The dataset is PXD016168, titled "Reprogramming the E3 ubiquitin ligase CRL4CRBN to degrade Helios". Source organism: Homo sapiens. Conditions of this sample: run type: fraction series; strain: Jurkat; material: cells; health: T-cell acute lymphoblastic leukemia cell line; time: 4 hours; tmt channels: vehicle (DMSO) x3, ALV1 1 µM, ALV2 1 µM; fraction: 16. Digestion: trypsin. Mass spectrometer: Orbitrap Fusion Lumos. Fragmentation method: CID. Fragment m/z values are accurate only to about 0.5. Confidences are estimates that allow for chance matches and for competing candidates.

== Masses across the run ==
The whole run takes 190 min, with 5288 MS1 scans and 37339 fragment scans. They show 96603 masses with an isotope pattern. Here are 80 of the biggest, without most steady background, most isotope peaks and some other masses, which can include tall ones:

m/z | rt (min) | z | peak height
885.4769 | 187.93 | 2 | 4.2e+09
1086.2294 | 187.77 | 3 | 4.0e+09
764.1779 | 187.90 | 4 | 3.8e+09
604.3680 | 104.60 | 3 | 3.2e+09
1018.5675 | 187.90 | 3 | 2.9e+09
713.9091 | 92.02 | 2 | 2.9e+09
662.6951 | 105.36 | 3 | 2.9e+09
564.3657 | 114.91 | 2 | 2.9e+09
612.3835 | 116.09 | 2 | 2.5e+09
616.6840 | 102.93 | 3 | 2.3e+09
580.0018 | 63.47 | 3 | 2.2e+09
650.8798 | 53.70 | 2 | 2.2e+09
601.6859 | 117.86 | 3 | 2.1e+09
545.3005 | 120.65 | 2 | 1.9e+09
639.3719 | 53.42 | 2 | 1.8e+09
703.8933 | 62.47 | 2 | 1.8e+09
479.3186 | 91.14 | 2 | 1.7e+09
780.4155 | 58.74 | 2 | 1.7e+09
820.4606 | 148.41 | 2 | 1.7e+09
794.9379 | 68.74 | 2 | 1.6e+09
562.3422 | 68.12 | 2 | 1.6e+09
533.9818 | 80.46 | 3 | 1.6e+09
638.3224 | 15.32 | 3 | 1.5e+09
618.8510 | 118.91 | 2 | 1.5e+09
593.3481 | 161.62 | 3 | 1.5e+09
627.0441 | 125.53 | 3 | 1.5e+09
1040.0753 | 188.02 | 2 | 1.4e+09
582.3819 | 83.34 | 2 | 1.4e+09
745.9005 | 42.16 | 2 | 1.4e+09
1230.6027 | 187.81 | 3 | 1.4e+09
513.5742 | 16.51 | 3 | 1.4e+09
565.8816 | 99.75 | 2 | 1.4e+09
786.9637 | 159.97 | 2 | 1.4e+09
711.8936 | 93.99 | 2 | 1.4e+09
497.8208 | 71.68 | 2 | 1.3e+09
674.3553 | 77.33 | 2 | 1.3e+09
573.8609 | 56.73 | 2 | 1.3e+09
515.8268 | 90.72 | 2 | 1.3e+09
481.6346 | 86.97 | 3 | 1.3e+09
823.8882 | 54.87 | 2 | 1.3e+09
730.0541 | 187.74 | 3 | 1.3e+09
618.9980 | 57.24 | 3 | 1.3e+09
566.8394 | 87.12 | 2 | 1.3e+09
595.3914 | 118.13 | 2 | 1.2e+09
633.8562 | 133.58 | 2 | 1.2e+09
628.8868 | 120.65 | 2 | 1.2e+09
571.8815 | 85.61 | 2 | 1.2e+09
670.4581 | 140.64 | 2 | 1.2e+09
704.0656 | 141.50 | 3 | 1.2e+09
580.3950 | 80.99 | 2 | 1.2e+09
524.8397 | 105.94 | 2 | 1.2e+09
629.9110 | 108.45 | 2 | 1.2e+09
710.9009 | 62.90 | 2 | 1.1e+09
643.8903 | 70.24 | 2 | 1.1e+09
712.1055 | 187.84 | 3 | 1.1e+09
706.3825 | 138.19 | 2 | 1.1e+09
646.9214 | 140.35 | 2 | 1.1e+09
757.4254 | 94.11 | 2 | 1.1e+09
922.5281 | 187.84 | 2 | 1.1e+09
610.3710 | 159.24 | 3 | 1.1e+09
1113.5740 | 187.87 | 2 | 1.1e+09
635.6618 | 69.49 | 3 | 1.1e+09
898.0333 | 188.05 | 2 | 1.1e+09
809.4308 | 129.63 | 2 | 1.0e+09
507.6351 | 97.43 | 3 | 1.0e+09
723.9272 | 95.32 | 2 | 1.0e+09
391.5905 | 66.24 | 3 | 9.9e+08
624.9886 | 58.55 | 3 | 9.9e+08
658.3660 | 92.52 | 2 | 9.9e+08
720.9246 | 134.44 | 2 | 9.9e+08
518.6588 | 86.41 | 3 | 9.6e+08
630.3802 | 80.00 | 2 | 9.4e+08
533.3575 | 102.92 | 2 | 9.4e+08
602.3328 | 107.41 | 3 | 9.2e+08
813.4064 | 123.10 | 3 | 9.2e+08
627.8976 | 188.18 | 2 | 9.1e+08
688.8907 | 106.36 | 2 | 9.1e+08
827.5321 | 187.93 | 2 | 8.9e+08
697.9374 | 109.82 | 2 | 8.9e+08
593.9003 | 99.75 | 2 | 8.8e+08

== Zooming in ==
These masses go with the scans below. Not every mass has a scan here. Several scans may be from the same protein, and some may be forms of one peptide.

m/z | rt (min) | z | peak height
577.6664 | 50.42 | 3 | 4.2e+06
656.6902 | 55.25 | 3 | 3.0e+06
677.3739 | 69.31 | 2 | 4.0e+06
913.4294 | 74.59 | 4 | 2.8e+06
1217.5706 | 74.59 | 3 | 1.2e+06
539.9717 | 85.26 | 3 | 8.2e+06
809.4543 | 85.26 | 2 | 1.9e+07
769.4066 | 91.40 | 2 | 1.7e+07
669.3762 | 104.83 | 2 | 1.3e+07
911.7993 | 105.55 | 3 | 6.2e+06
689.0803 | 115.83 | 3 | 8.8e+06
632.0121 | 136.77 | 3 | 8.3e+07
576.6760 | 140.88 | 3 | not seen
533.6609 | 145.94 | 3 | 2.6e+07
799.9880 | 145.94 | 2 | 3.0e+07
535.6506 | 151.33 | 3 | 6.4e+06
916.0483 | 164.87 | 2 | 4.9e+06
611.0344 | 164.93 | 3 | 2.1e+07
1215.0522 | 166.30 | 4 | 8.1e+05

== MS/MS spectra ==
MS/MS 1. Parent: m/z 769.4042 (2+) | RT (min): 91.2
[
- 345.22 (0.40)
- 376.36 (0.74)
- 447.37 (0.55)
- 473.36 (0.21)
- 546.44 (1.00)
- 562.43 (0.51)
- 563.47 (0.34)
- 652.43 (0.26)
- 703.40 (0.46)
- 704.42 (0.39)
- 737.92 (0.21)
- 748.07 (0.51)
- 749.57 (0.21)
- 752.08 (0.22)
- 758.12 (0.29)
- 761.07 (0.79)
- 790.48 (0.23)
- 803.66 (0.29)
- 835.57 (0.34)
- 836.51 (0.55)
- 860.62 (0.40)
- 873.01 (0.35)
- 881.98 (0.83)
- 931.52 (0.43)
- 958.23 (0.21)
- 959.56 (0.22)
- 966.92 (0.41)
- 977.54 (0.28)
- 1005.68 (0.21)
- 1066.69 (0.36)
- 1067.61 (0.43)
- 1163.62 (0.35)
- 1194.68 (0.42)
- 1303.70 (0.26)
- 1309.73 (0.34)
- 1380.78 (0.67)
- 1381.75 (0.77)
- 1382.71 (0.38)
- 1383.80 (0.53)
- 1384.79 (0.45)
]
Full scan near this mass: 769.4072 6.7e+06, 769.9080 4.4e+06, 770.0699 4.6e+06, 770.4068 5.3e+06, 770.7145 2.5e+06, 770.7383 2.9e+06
ID: [TMT6plex]-DQTESWWK[TMT6plex] (prob. 99%)
Protein: Bifunctional 3'-5' exonuclease/ATP-dependent helicase WRN (WRN, Q14191)
Peak annotations:
y1: 376.36
y2: 562.43
y4: 835.57
b1: 345.22
b2: 473.36
b4: 703.40
b5: 790.48
b6-17: 959.56
a3: 546.44

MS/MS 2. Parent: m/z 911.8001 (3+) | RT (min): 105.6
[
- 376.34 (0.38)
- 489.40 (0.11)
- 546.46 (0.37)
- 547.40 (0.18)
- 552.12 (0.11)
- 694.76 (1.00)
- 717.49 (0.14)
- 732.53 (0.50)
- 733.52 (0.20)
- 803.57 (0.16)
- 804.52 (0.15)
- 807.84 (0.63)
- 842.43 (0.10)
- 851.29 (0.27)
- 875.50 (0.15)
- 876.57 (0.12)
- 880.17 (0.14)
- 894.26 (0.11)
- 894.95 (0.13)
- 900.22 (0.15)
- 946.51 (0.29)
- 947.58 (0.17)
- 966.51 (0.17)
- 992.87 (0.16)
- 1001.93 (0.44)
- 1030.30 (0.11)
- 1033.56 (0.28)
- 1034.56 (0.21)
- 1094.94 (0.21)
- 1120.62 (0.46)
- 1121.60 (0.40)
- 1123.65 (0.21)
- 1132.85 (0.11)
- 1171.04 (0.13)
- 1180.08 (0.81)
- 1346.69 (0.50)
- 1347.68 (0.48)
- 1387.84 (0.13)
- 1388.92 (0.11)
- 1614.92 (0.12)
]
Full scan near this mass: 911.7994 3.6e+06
ID: [TMT6plex]-SDDGLSAASSPEPGTSELAGEGLK[TMT6plex] (prob. 99%)
Protein: B-cell lymphoma/leukemia 11B (BCL11B, Q9C0K0)
Peak annotations:
y1: 376.34
y2: 489.40
y3: 546.46
y5: 732.53
y6: 803.57
y9: 1132.85
y12: 1387.84
y12^2+: 694.76
y14^2+: 807.84
y15^2+: 851.29
y16^2+: 894.95
b5: 717.49
b7: 875.50
b8: 946.51
b9: 1033.56
b10: 1120.62
b12: 1346.69
b19^2+: 1001.93
b20^2+: 1030.30
y5 isotope: 733.52
b8 isotope: 947.58
b9 isotope: 1034.56
b10 isotope: 1121.60
b12 isotope: 1347.68
y12 isotope: 1388.92

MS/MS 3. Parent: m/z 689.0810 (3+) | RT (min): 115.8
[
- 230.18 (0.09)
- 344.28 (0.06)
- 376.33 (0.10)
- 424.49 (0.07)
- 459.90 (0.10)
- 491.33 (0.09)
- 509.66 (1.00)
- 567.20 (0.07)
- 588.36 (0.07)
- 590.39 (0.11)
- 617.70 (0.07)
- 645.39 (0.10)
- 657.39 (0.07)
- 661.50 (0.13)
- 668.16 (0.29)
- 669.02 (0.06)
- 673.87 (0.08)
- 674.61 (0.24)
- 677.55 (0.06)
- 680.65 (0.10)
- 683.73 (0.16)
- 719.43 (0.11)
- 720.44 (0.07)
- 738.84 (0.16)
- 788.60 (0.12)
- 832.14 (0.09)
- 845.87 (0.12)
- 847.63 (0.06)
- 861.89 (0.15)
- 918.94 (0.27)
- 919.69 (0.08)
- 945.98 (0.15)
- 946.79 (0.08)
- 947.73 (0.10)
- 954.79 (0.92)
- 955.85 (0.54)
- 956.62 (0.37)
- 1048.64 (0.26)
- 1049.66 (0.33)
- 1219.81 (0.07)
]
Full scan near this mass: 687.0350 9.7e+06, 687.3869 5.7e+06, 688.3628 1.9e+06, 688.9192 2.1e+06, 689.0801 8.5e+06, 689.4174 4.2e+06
ID: [TMT6plex]-NFVELTDVANK[TMT6plex]K[TMT6plex] (prob. 99%)
Protein: Bifunctional 3'-5' exonuclease/ATP-dependent helicase WRN (WRN, Q14191)
Peak annotations:
y1: 376.33
y3: 847.63
y3^2+: 424.49
y4^2+: 459.90
y5^2+: 509.66
y6^2+: 567.20
y7^2+: 617.70
y8^2+: 673.87
y9^2+: 738.84
y11^2+: 861.89
b1: 344.28
b2: 491.33
b3: 590.39
b4: 719.43
b7: 1048.64
b11^2+: 845.87

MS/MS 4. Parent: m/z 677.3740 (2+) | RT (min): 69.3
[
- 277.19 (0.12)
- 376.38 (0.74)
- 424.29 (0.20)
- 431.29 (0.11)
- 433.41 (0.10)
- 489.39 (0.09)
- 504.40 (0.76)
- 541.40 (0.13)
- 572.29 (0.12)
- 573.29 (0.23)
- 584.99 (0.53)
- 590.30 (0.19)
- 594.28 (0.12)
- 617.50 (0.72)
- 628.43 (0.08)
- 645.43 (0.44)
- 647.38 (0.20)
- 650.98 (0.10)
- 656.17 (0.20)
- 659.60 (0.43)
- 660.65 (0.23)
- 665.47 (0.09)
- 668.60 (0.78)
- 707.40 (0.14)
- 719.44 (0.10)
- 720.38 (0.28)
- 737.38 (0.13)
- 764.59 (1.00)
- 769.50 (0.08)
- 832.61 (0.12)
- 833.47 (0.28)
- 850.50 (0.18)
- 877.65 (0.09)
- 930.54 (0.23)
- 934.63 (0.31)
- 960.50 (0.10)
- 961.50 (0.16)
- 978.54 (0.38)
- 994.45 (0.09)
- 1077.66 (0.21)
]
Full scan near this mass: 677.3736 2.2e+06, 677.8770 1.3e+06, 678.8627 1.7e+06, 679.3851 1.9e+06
ID: ANSM[Oxidation]GLFLQK[TMT6plex] (prob. 99%)
Protein: Squalene synthase (FDFT1, P37268)
Peak annotations:
y1: 376.38
y2: 504.40
y3: 617.50
y4: 764.59
y5: 877.65
y6: 934.63
y7^2+: 541.40
y8^2+: 584.99
b6: 590.30
b7: 737.38
b8: 850.50
b9: 978.54
b6-18: 572.29
b6-17: 573.29
b7-18: 719.44
b7-17: 720.38
b8-17: 833.47
b9-18: 960.50
b9-17: 961.50
prec-18^2+: 668.60

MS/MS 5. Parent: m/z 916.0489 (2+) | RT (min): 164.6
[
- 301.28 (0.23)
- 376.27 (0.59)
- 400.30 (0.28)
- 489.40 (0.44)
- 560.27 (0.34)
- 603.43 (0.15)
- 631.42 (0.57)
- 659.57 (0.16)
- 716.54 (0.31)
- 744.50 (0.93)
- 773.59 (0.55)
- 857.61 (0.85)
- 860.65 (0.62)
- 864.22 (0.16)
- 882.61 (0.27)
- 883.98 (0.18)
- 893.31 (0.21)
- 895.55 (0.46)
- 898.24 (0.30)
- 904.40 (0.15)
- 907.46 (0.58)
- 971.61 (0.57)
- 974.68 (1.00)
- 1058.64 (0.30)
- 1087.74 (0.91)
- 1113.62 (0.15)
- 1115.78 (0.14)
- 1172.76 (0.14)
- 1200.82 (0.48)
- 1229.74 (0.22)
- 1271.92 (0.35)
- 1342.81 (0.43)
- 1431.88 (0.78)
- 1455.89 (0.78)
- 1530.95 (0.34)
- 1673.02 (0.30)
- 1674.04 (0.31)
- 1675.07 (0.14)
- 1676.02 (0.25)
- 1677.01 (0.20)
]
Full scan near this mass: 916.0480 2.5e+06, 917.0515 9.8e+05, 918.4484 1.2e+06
ID: [TMT6plex]-AVC[Carbamidomethyl]ALLNSGGGIIK[TMT6plex] (prob. 99%)
Protein: Schlafen family member 5 (SLFN5, Q08AF3)
Peak annotations:
y1: 376.27
y2: 489.40
y4: 659.57
y5: 716.54
y6: 773.59
y7: 860.65
y8: 974.68
y9: 1087.74
y10: 1200.82
y11: 1271.92
y12: 1431.88
y13: 1530.95
b1: 301.28
b2: 400.30
b3: 560.27
b4: 631.42
b5: 744.50
b6: 857.61
b7: 971.61
b8: 1058.64
b9: 1115.78
b10: 1172.76
b11: 1229.74
b12: 1342.81
b13: 1455.89
a4: 603.43
prec-18^2+: 907.46

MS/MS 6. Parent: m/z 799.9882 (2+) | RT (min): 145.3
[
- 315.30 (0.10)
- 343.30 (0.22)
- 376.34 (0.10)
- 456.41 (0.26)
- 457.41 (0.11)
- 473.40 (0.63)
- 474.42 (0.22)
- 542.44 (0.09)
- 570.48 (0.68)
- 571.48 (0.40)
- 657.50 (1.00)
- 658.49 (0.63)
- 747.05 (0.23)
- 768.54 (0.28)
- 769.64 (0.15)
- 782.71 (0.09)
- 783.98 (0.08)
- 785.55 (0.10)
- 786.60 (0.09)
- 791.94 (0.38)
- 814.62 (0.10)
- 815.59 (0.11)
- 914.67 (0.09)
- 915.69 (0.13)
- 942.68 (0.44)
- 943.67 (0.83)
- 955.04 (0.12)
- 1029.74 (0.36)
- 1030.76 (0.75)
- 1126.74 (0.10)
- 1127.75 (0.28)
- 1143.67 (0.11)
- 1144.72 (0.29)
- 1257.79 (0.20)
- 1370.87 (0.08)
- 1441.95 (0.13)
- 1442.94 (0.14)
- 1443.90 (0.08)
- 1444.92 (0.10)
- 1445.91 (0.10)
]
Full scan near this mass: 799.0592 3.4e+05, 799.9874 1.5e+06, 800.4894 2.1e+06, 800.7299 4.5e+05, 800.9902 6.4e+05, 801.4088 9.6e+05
ID: [TMT6plex]-LLNPFQPSPK[TMT6plex] (prob. 99%)
Protein: B-cell lymphoma/leukemia 11B (BCL11B, Q9C0K0)
Peak annotations:
y1: 376.34
y2: 473.40
y4: 657.50
y5: 785.55
y7: 1029.74
y8: 1143.67
b1: 343.30
b2: 456.41
b3: 570.48
b5: 814.62
b6: 942.68
b8: 1126.74
y5-17: 768.54
a1: 315.30
a3 or y3-18: 542.44
a6 or y6-18: 914.67
prec-17^2+: 791.94
b2 isotope: 457.41
y2 isotope: 474.42
y5-17 isotope: 769.64

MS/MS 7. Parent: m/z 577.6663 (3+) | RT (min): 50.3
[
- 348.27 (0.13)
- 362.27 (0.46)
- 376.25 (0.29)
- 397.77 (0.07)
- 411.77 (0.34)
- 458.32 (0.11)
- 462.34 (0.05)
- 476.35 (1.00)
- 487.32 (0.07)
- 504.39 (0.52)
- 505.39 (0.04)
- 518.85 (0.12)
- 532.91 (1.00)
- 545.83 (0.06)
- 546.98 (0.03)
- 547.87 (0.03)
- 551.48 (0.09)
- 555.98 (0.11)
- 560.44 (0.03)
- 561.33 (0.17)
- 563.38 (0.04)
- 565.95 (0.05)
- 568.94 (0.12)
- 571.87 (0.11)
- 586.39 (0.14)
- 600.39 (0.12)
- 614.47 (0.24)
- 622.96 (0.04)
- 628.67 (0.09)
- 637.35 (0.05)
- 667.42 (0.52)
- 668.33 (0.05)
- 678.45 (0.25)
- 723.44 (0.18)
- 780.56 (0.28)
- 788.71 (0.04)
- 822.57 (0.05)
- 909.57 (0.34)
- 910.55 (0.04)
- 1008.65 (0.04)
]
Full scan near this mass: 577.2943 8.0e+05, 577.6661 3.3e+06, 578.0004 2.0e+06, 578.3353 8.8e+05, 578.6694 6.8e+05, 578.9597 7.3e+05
ID: [TMT6plex]-VEQHVELYQK[TMT6plex] (prob. 99%)
Protein: Transforming growth factor beta-1 proprotein (TGFB1, P01137)
Peak annotations:
y1: 376.25
y2: 504.39
y3: 667.42
y4: 780.56
y5: 909.57
y6: 1008.65
y8^2+: 637.35
b2: 458.32
b3: 586.39
b4: 723.44
b4^2+: 362.27
b5: 822.57
b5^2+: 411.77
b6^2+: 476.35
b7^2+: 532.91
b8^2+: 614.47
b9^2+: 678.45
y2-17: 487.32
prec-18^3+: 571.87
y2 isotope: 505.39
y3 isotope: 668.33
y5 isotope: 910.55

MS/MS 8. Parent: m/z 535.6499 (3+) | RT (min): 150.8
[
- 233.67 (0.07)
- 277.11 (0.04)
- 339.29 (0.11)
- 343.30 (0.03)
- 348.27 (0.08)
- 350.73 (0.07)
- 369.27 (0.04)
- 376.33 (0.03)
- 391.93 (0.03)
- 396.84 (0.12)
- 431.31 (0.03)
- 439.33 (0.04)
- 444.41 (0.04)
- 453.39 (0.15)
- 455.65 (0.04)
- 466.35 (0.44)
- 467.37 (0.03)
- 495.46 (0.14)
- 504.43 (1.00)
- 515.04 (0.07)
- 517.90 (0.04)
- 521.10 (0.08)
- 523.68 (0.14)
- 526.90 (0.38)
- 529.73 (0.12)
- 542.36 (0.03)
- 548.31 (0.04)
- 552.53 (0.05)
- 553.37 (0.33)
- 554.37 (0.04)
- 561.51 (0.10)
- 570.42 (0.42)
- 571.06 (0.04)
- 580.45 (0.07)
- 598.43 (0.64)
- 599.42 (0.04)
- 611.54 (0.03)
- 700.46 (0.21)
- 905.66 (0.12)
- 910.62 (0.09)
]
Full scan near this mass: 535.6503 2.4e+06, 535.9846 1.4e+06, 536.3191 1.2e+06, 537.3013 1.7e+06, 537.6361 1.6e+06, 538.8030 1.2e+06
ID: [TMT6plex]-LPGTPPLFSPPPR (prob. 99%)
Protein: B-cell lymphoma/leukemia 11B (BCL11B, Q9C0K0)
Peak annotations:
y3: 369.27
y4: 466.35
y4^2+: 233.67
y5: 553.37
y6: 700.46
y6^2+: 350.73
y8: 910.62
y9^2+: 504.43
b1: 343.30
b4: 598.43
b6^2+: 396.84
b7: 905.66
b7^2+: 453.39
b8^2+: 526.90
b9^2+: 570.42
y9-18^2+: 495.46
b4-18: 580.45
b7-18^2+: 444.41
b8-18^2+: 517.90
b9-18^2+: 561.51
prec-18^3+: 529.73
y4 isotope: 467.37
y5 isotope: 554.37
b4 isotope: 599.42

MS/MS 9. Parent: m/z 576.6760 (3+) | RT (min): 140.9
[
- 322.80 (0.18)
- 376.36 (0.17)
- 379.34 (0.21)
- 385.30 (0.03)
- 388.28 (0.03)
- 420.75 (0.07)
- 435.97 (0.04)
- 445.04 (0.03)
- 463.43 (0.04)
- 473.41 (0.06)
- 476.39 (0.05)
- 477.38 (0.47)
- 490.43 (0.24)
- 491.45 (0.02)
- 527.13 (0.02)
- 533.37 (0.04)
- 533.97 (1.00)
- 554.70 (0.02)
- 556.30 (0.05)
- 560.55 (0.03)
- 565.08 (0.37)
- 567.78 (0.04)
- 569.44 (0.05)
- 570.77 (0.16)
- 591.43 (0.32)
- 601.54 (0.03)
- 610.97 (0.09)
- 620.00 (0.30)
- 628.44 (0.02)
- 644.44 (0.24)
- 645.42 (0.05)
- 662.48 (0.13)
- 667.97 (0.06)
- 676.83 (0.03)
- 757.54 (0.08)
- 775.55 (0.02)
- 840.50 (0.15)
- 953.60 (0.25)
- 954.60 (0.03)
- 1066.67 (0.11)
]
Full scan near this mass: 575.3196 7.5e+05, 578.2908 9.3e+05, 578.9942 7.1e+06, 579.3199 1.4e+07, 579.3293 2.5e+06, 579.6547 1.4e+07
ID: [TMT6plex]-MDVPPAILATNK[TMT6plex] (prob. 99%)
Protein: Bifunctional 3'-5' exonuclease/ATP-dependent helicase WRN (WRN, Q14191)
Peak annotations:
y1: 376.36
y2: 490.43
y3: 591.43
y4: 662.48
y5: 775.55
y5^2+: 388.28
y6^2+: 445.04
b2: 476.39
b6: 840.50
b6^2+: 420.75
b7: 953.60
b7^2+: 477.38
b8: 1066.67
b8^2+: 533.97
b9^2+: 569.44
b10^2+: 620.00
y2-17: 473.41
y5-18: 757.54
y6-18^2+: 435.97
b9-18^2+: 560.55
b10-18^2+: 610.97
b11-18^2+: 667.97
y4-18 or a4: 644.44
prec-18^3+: 570.77
y2 isotope: 491.45
b7 isotope: 954.60

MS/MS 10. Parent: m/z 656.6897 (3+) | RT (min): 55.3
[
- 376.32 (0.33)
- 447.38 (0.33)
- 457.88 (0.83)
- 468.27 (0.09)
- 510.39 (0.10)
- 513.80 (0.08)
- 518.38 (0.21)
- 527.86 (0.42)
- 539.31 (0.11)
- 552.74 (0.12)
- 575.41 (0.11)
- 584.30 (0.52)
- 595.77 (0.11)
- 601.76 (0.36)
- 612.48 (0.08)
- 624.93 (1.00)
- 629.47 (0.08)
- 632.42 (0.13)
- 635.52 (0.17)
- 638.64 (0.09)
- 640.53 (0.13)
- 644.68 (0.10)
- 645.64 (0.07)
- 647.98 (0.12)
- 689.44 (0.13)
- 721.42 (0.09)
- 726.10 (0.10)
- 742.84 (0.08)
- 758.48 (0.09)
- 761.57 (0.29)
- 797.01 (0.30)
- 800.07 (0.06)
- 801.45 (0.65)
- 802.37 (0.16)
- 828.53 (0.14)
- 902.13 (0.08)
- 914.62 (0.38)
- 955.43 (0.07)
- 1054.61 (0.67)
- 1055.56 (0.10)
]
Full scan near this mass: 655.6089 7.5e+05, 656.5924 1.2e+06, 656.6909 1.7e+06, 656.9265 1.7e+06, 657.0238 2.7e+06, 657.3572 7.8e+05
ID: [TMT6plex]-EN[Deamidated]GGGGVPGVPGAGGGAAK[TMT6plex] (prob. 90%)
Protein: B-cell lymphoma/leukemia 11B (BCL11B, Q9C0K0)
Peak annotations:
y1: 376.32
y2: 447.38
y3: 518.38
y4: 575.41
y5: 632.42
y6: 689.44
y9: 914.62
y9^2+: 457.88
y12^2+: 584.30
b7: 801.45
b9: 955.43
b10: 1054.61
b10^2+: 527.86
b13^2+: 640.53
b16^2+: 726.10
b17^2+: 761.57
b18^2+: 797.01
b7 isotope: 802.37
b10 isotope: 1055.56

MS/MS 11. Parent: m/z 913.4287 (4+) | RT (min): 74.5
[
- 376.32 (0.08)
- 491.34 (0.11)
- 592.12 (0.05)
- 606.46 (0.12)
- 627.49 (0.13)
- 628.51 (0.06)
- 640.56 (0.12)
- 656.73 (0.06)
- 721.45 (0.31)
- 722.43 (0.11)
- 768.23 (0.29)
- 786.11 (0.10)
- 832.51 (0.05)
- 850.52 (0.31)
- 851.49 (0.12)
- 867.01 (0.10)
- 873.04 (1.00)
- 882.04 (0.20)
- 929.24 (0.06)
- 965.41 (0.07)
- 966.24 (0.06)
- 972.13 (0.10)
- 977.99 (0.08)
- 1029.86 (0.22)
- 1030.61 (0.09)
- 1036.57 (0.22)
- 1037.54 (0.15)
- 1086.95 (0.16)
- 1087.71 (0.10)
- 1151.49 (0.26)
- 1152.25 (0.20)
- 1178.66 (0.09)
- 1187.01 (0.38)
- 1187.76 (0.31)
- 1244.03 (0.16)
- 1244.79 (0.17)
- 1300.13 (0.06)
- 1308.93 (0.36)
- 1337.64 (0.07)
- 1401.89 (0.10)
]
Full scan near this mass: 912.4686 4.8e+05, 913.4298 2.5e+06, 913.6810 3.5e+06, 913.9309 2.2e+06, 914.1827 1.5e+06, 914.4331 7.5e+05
ID: [TMT6plex]-NLGLPTK[TMT6plex]EEEEDDENEANEGEEDDDK[TMT6plex] (prob. 99%)
Protein: Bifunctional 3'-5' exonuclease/ATP-dependent helicase WRN (WRN, Q14191)
Peak annotations:
y1: 376.32
y2: 491.34
y3: 606.46
y4: 721.45
y5: 850.52
y7: 1036.57
y9^2+: 640.56
b4: 627.49
b7^2+: 592.12
b8^2+: 656.73
b13^2+: 965.41
b14^2+: 1029.86
b15^2+: 1086.95
b16^2+: 1151.49
b17^2+: 1187.01
b18^2+: 1244.03
y5-18: 832.51
b4 isotope: 628.51
y4 isotope: 722.43
y5 isotope: 851.49
y7 isotope: 1037.54

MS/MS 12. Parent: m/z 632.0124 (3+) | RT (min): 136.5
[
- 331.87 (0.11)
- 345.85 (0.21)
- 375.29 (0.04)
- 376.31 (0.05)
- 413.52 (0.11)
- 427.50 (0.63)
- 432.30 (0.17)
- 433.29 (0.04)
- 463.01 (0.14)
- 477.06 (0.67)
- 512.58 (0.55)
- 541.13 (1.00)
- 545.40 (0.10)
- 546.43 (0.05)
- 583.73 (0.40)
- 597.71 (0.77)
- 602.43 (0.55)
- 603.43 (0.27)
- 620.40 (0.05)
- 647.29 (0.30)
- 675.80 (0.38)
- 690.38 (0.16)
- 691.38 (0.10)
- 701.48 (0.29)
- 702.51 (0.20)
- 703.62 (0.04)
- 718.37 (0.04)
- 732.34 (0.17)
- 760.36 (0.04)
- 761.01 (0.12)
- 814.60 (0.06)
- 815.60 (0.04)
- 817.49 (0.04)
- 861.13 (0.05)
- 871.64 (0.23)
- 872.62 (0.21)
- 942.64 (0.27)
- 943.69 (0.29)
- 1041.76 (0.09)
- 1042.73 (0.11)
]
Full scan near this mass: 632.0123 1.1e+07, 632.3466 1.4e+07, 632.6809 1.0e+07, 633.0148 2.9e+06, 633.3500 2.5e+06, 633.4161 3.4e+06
ID: [TMT6plex]-YC[Carbamidomethyl]HYVAGLVGIGLSR (prob. 99%)
Protein: Squalene synthase (FDFT1, P37268)
Peak annotations:
y3: 375.29
y4: 432.30
y5: 545.40
y6: 602.43
y7: 701.48
y8: 814.60
y9: 871.64
y10: 942.64
y11: 1041.76
b3: 690.38
b3^2+: 345.85
b5^2+: 477.06
b7^2+: 541.13
b8^2+: 597.71
b9^2+: 647.29
b10^2+: 675.80
b11^2+: 732.34
b12^2+: 760.36
y10-18^2+: 463.01
b4^2+ or y9-18^2+: 427.50
b6^2+ or y11-18^2+: 512.58
y4 isotope: 433.29
y5 isotope: 546.43
y6 isotope: 603.43

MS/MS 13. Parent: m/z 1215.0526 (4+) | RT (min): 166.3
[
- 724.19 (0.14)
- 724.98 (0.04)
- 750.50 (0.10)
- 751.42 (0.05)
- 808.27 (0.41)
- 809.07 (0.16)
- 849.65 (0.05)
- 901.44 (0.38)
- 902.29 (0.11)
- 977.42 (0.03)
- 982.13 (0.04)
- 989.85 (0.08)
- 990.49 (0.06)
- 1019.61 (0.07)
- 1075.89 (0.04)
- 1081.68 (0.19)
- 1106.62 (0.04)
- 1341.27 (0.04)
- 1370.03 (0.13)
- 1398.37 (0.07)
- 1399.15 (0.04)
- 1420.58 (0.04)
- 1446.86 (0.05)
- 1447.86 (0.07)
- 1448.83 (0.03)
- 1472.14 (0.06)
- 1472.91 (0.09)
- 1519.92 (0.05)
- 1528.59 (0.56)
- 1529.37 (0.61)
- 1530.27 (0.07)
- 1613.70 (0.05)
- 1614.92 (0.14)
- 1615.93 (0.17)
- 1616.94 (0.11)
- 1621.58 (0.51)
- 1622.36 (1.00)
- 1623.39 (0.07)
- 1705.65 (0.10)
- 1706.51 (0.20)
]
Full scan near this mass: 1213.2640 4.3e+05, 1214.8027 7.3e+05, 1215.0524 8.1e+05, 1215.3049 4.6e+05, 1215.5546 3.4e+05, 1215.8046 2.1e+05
ID: [TMT6plex]-EEEEDDEN[Deamidated]EANEGEEDDDK[TMT6plex]DFLWPAPNEEQVTC[Carbamidomethyl]LK[TMT6plex] isolated at M+1 (prob. 60%) or [TMT6plex]-EEEEDDENEAN[Deamidated]EGEEDDDK[TMT6plex]DFLWPAPNEEQVTC[Carbamidomethyl]LK[TMT6plex] isolated at M+1 (prob. 20%) or [TMT6plex]-EEEEDDENEANEGEEDDDK[TMT6plex]DFLWPAPNEEQVTC[Carbamidomethyl]LK[TMT6plex] isolated at M+2 (prob. 10%)
A deamidated peptide is hard to tell from a heavier isotope of the unmodified one.
Protein: Bifunctional 3'-5' exonuclease/ATP-dependent helicase WRN (WRN, Q14191)
Peak annotations (best match):
y4: 750.50
y5: 849.65
y6: 977.42
y7: 1106.62
y10: 1446.86
y10^2+: 724.19
y12: 1614.92
y12^2+: 808.27
y13^2+: 901.44
b10: 1420.58
b15^2+: 989.85
b19^2+: 1341.27
b21^2+: 1472.14
b22^2+: 1528.59
b23^2+: 1621.58
b25^2+: 1705.65
y4 isotope: 751.42
y12 isotope: 1615.93

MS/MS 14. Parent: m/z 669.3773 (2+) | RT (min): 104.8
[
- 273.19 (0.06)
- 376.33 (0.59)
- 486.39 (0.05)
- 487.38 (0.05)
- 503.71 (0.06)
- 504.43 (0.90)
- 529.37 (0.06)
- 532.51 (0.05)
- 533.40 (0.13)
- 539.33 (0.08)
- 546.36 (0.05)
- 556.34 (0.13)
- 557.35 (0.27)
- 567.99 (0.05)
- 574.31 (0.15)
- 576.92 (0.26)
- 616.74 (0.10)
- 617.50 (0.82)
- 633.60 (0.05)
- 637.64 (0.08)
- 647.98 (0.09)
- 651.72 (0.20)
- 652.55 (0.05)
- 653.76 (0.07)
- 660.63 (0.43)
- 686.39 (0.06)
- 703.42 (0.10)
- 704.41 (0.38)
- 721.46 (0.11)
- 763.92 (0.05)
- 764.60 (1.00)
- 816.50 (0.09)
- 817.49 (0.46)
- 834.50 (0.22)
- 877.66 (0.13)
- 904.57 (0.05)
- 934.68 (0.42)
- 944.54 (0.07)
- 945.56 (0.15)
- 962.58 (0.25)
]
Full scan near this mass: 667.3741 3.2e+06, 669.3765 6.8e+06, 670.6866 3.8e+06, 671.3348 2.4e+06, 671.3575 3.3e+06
Compared with scan 4, the neutral mass is about 15.99 Da lighter. Shared peaks include that scan's y1, y2, y3, y4, y5 and y6. Moved by the same mass, divided by the ion's charge: scan 4's b6 to 574.31, b7 to 721.46, b8 to 834.50, b9 to 962.58, y7^2+ to 533.40.
ID: ANSMGLFLQK[TMT6plex] (prob. 99%)
Protein: Squalene synthase (FDFT1, P37268)
Peak annotations:
y1: 376.33
y2: 504.43
y3: 617.50
y4: 764.60
y5: 877.66
y6: 934.68
y7^2+: 533.40
y8^2+: 576.92
b3: 273.19
b6: 574.31
b7: 721.46
b8: 834.50
b9: 962.58
y2-18: 486.39
y2-17: 487.38
y8-18^2+: 567.99
b6-18: 556.34
b6-17: 557.35
b7-18: 703.42
b7-17: 704.41
b8-18: 816.50
b8-17: 817.49
b9-18: 944.54
b9-17: 945.56
a6: 546.36
prec-18^2+: 660.63

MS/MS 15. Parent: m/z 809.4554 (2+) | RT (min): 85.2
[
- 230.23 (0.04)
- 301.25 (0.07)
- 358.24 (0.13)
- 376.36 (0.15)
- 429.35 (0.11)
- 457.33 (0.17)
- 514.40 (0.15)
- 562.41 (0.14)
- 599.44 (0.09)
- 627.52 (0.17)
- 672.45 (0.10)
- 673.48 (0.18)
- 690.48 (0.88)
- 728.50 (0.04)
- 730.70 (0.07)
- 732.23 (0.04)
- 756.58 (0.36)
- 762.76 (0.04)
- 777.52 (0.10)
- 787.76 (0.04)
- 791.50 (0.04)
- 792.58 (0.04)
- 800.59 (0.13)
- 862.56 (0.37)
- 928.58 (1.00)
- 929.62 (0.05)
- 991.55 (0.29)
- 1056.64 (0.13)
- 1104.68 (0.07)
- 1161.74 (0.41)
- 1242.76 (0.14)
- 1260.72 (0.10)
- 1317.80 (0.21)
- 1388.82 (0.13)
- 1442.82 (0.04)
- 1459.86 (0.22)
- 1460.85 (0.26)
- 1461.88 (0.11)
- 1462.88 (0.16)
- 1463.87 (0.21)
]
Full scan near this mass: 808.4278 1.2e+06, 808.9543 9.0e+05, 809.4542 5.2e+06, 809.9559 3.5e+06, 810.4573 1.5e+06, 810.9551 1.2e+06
ID: [TMT6plex]-AGVGIEGDQWK[TMT6plex] (prob. 99%)
Protein: Bifunctional 3'-5' exonuclease/ATP-dependent helicase WRN (WRN, Q14191)
Peak annotations:
y1: 376.36
y2: 562.41
y3: 690.48
y5: 862.56
y6: 991.55
y7: 1104.68
y8: 1161.74
y9: 1260.72
y10: 1317.80
b1: 301.25
b2: 358.24
b3: 457.33
b4: 514.40
b5: 627.52
b6: 756.58
b8: 928.58
b9: 1056.64
y3-18: 672.45
y3-17: 673.48
a3: 429.35
a5: 599.44
a6: 728.50
b10 or y9-18: 1242.76
prec-18^2+: 800.59
b8 isotope: 929.62

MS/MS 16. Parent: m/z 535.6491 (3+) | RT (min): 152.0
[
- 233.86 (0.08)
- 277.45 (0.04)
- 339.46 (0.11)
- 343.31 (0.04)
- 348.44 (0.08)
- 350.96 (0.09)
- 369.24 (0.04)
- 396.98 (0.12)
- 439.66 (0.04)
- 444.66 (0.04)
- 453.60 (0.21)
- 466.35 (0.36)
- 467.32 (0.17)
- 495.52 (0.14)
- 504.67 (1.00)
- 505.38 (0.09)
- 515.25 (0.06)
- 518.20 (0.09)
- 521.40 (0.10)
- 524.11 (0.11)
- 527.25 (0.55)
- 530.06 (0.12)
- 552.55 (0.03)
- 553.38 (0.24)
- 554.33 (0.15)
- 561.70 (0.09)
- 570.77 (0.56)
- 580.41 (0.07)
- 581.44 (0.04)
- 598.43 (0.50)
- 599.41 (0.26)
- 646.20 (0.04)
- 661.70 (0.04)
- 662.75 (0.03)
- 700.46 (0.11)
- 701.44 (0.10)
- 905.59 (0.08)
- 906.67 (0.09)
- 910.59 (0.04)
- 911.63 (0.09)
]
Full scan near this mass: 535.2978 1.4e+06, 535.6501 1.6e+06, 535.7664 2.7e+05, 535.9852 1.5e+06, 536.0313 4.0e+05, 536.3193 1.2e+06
Same precursor as scan 8. The peaks in common include scan 8's y3, y4, y4^2+, y5, y6, y6^2+, y8 and y9^2+.
ID: [TMT6plex]-LPGTPPLFSPPPR (prob. 99%)
Protein: B-cell lymphoma/leukemia 11B (BCL11B, Q9C0K0)
Peak annotations:
y3: 369.24
y4: 466.35
y4^2+: 233.86
y5: 553.38
y5^2+: 277.45
y6: 700.46
y6^2+: 350.96
y8: 910.59
y9^2+: 504.67
b1: 343.31
b4: 598.43
b5^2+: 348.44
b6^2+: 396.98
b7: 905.59
b7^2+: 453.60
b8^2+: 527.25
b9^2+: 570.77
y9-18^2+: 495.52
b4-18: 580.41
prec-18^3+: 530.06
b4 isotope: 599.41

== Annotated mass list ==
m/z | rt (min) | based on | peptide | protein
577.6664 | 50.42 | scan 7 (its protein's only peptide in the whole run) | [TMT6plex]-VEQHVELYQK[TMT6plex] | TGFB1 (rests on one peptide)
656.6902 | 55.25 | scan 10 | [TMT6plex]-EN[Deamidated]GGGGVPGVPGAGGGAAK[TMT6plex] | BCL11B
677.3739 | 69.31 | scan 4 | ANSM[Oxidation]GLFLQK[TMT6plex] | FDFT1
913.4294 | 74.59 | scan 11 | [TMT6plex]-NLGLPTK[TMT6plex]EEEEDDENEANEGEEDDDK[TMT6plex] | WRN
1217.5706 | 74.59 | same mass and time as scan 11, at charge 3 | [TMT6plex]-NLGLPTK[TMT6plex]EEEEDDENEANEGEEDDDK[TMT6plex] | WRN
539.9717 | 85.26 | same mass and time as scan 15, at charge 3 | [TMT6plex]-AGVGIEGDQWK[TMT6plex] | WRN
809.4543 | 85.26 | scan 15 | [TMT6plex]-AGVGIEGDQWK[TMT6plex] | WRN
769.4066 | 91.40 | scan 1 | [TMT6plex]-DQTESWWK[TMT6plex] | WRN
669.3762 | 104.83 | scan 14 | ANSMGLFLQK[TMT6plex] | FDFT1
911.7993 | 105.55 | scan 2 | [TMT6plex]-SDDGLSAASSPEPGTSELAGEGLK[TMT6plex] | BCL11B
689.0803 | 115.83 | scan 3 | [TMT6plex]-NFVELTDVANK[TMT6plex]K[TMT6plex] | WRN
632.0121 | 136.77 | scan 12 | [TMT6plex]-YC[Carbamidomethyl]HYVAGLVGIGLSR | FDFT1
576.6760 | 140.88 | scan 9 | [TMT6plex]-MDVPPAILATNK[TMT6plex] | WRN
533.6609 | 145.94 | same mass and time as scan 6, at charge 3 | [TMT6plex]-LLNPFQPSPK[TMT6plex] | BCL11B
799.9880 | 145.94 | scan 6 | [TMT6plex]-LLNPFQPSPK[TMT6plex] | BCL11B
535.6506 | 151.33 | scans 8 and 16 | [TMT6plex]-LPGTPPLFSPPPR | BCL11B
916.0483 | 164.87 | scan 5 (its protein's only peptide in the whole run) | [TMT6plex]-AVC[Carbamidomethyl]ALLNSGGGIIK[TMT6plex] | SLFN5 (rests on one peptide)
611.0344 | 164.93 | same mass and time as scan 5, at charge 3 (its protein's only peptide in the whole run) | [TMT6plex]-AVC[Carbamidomethyl]ALLNSGGGIIK[TMT6plex] | SLFN5 (rests on one peptide)
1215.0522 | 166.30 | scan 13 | [TMT6plex]-EEEEDDEN[Deamidated]EANEGEEDDDK[TMT6plex]DFLWPAPNEEQVTC[Carbamidomethyl]LK[TMT6plex] isolated at M+1 (uncertain) | WRN

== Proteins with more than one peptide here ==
- Scans 1, 3, 9, 11, 13 and 15: 6 peptides of Bifunctional 3'-5' exonuclease/ATP-dependent helicase WRN (WRN, Q14191). These scans cover residues 136-146, 157-168, 500-541, 1009-1016 and 1171-1182 of its 1432 residues.
- Scans 2, 6, 8, 10 and 16: 4 peptides of B-cell lymphoma/leukemia 11B (BCL11B, Q9C0K0). These scans cover residues 310-322, 391-400, 488-511 and 567-585 of its 894 residues.
- Scans 4, 12 and 14: 2 peptides of Squalene synthase (FDFT1, P37268). These scans cover residues 171-185 and 204-213 of its 417 residues.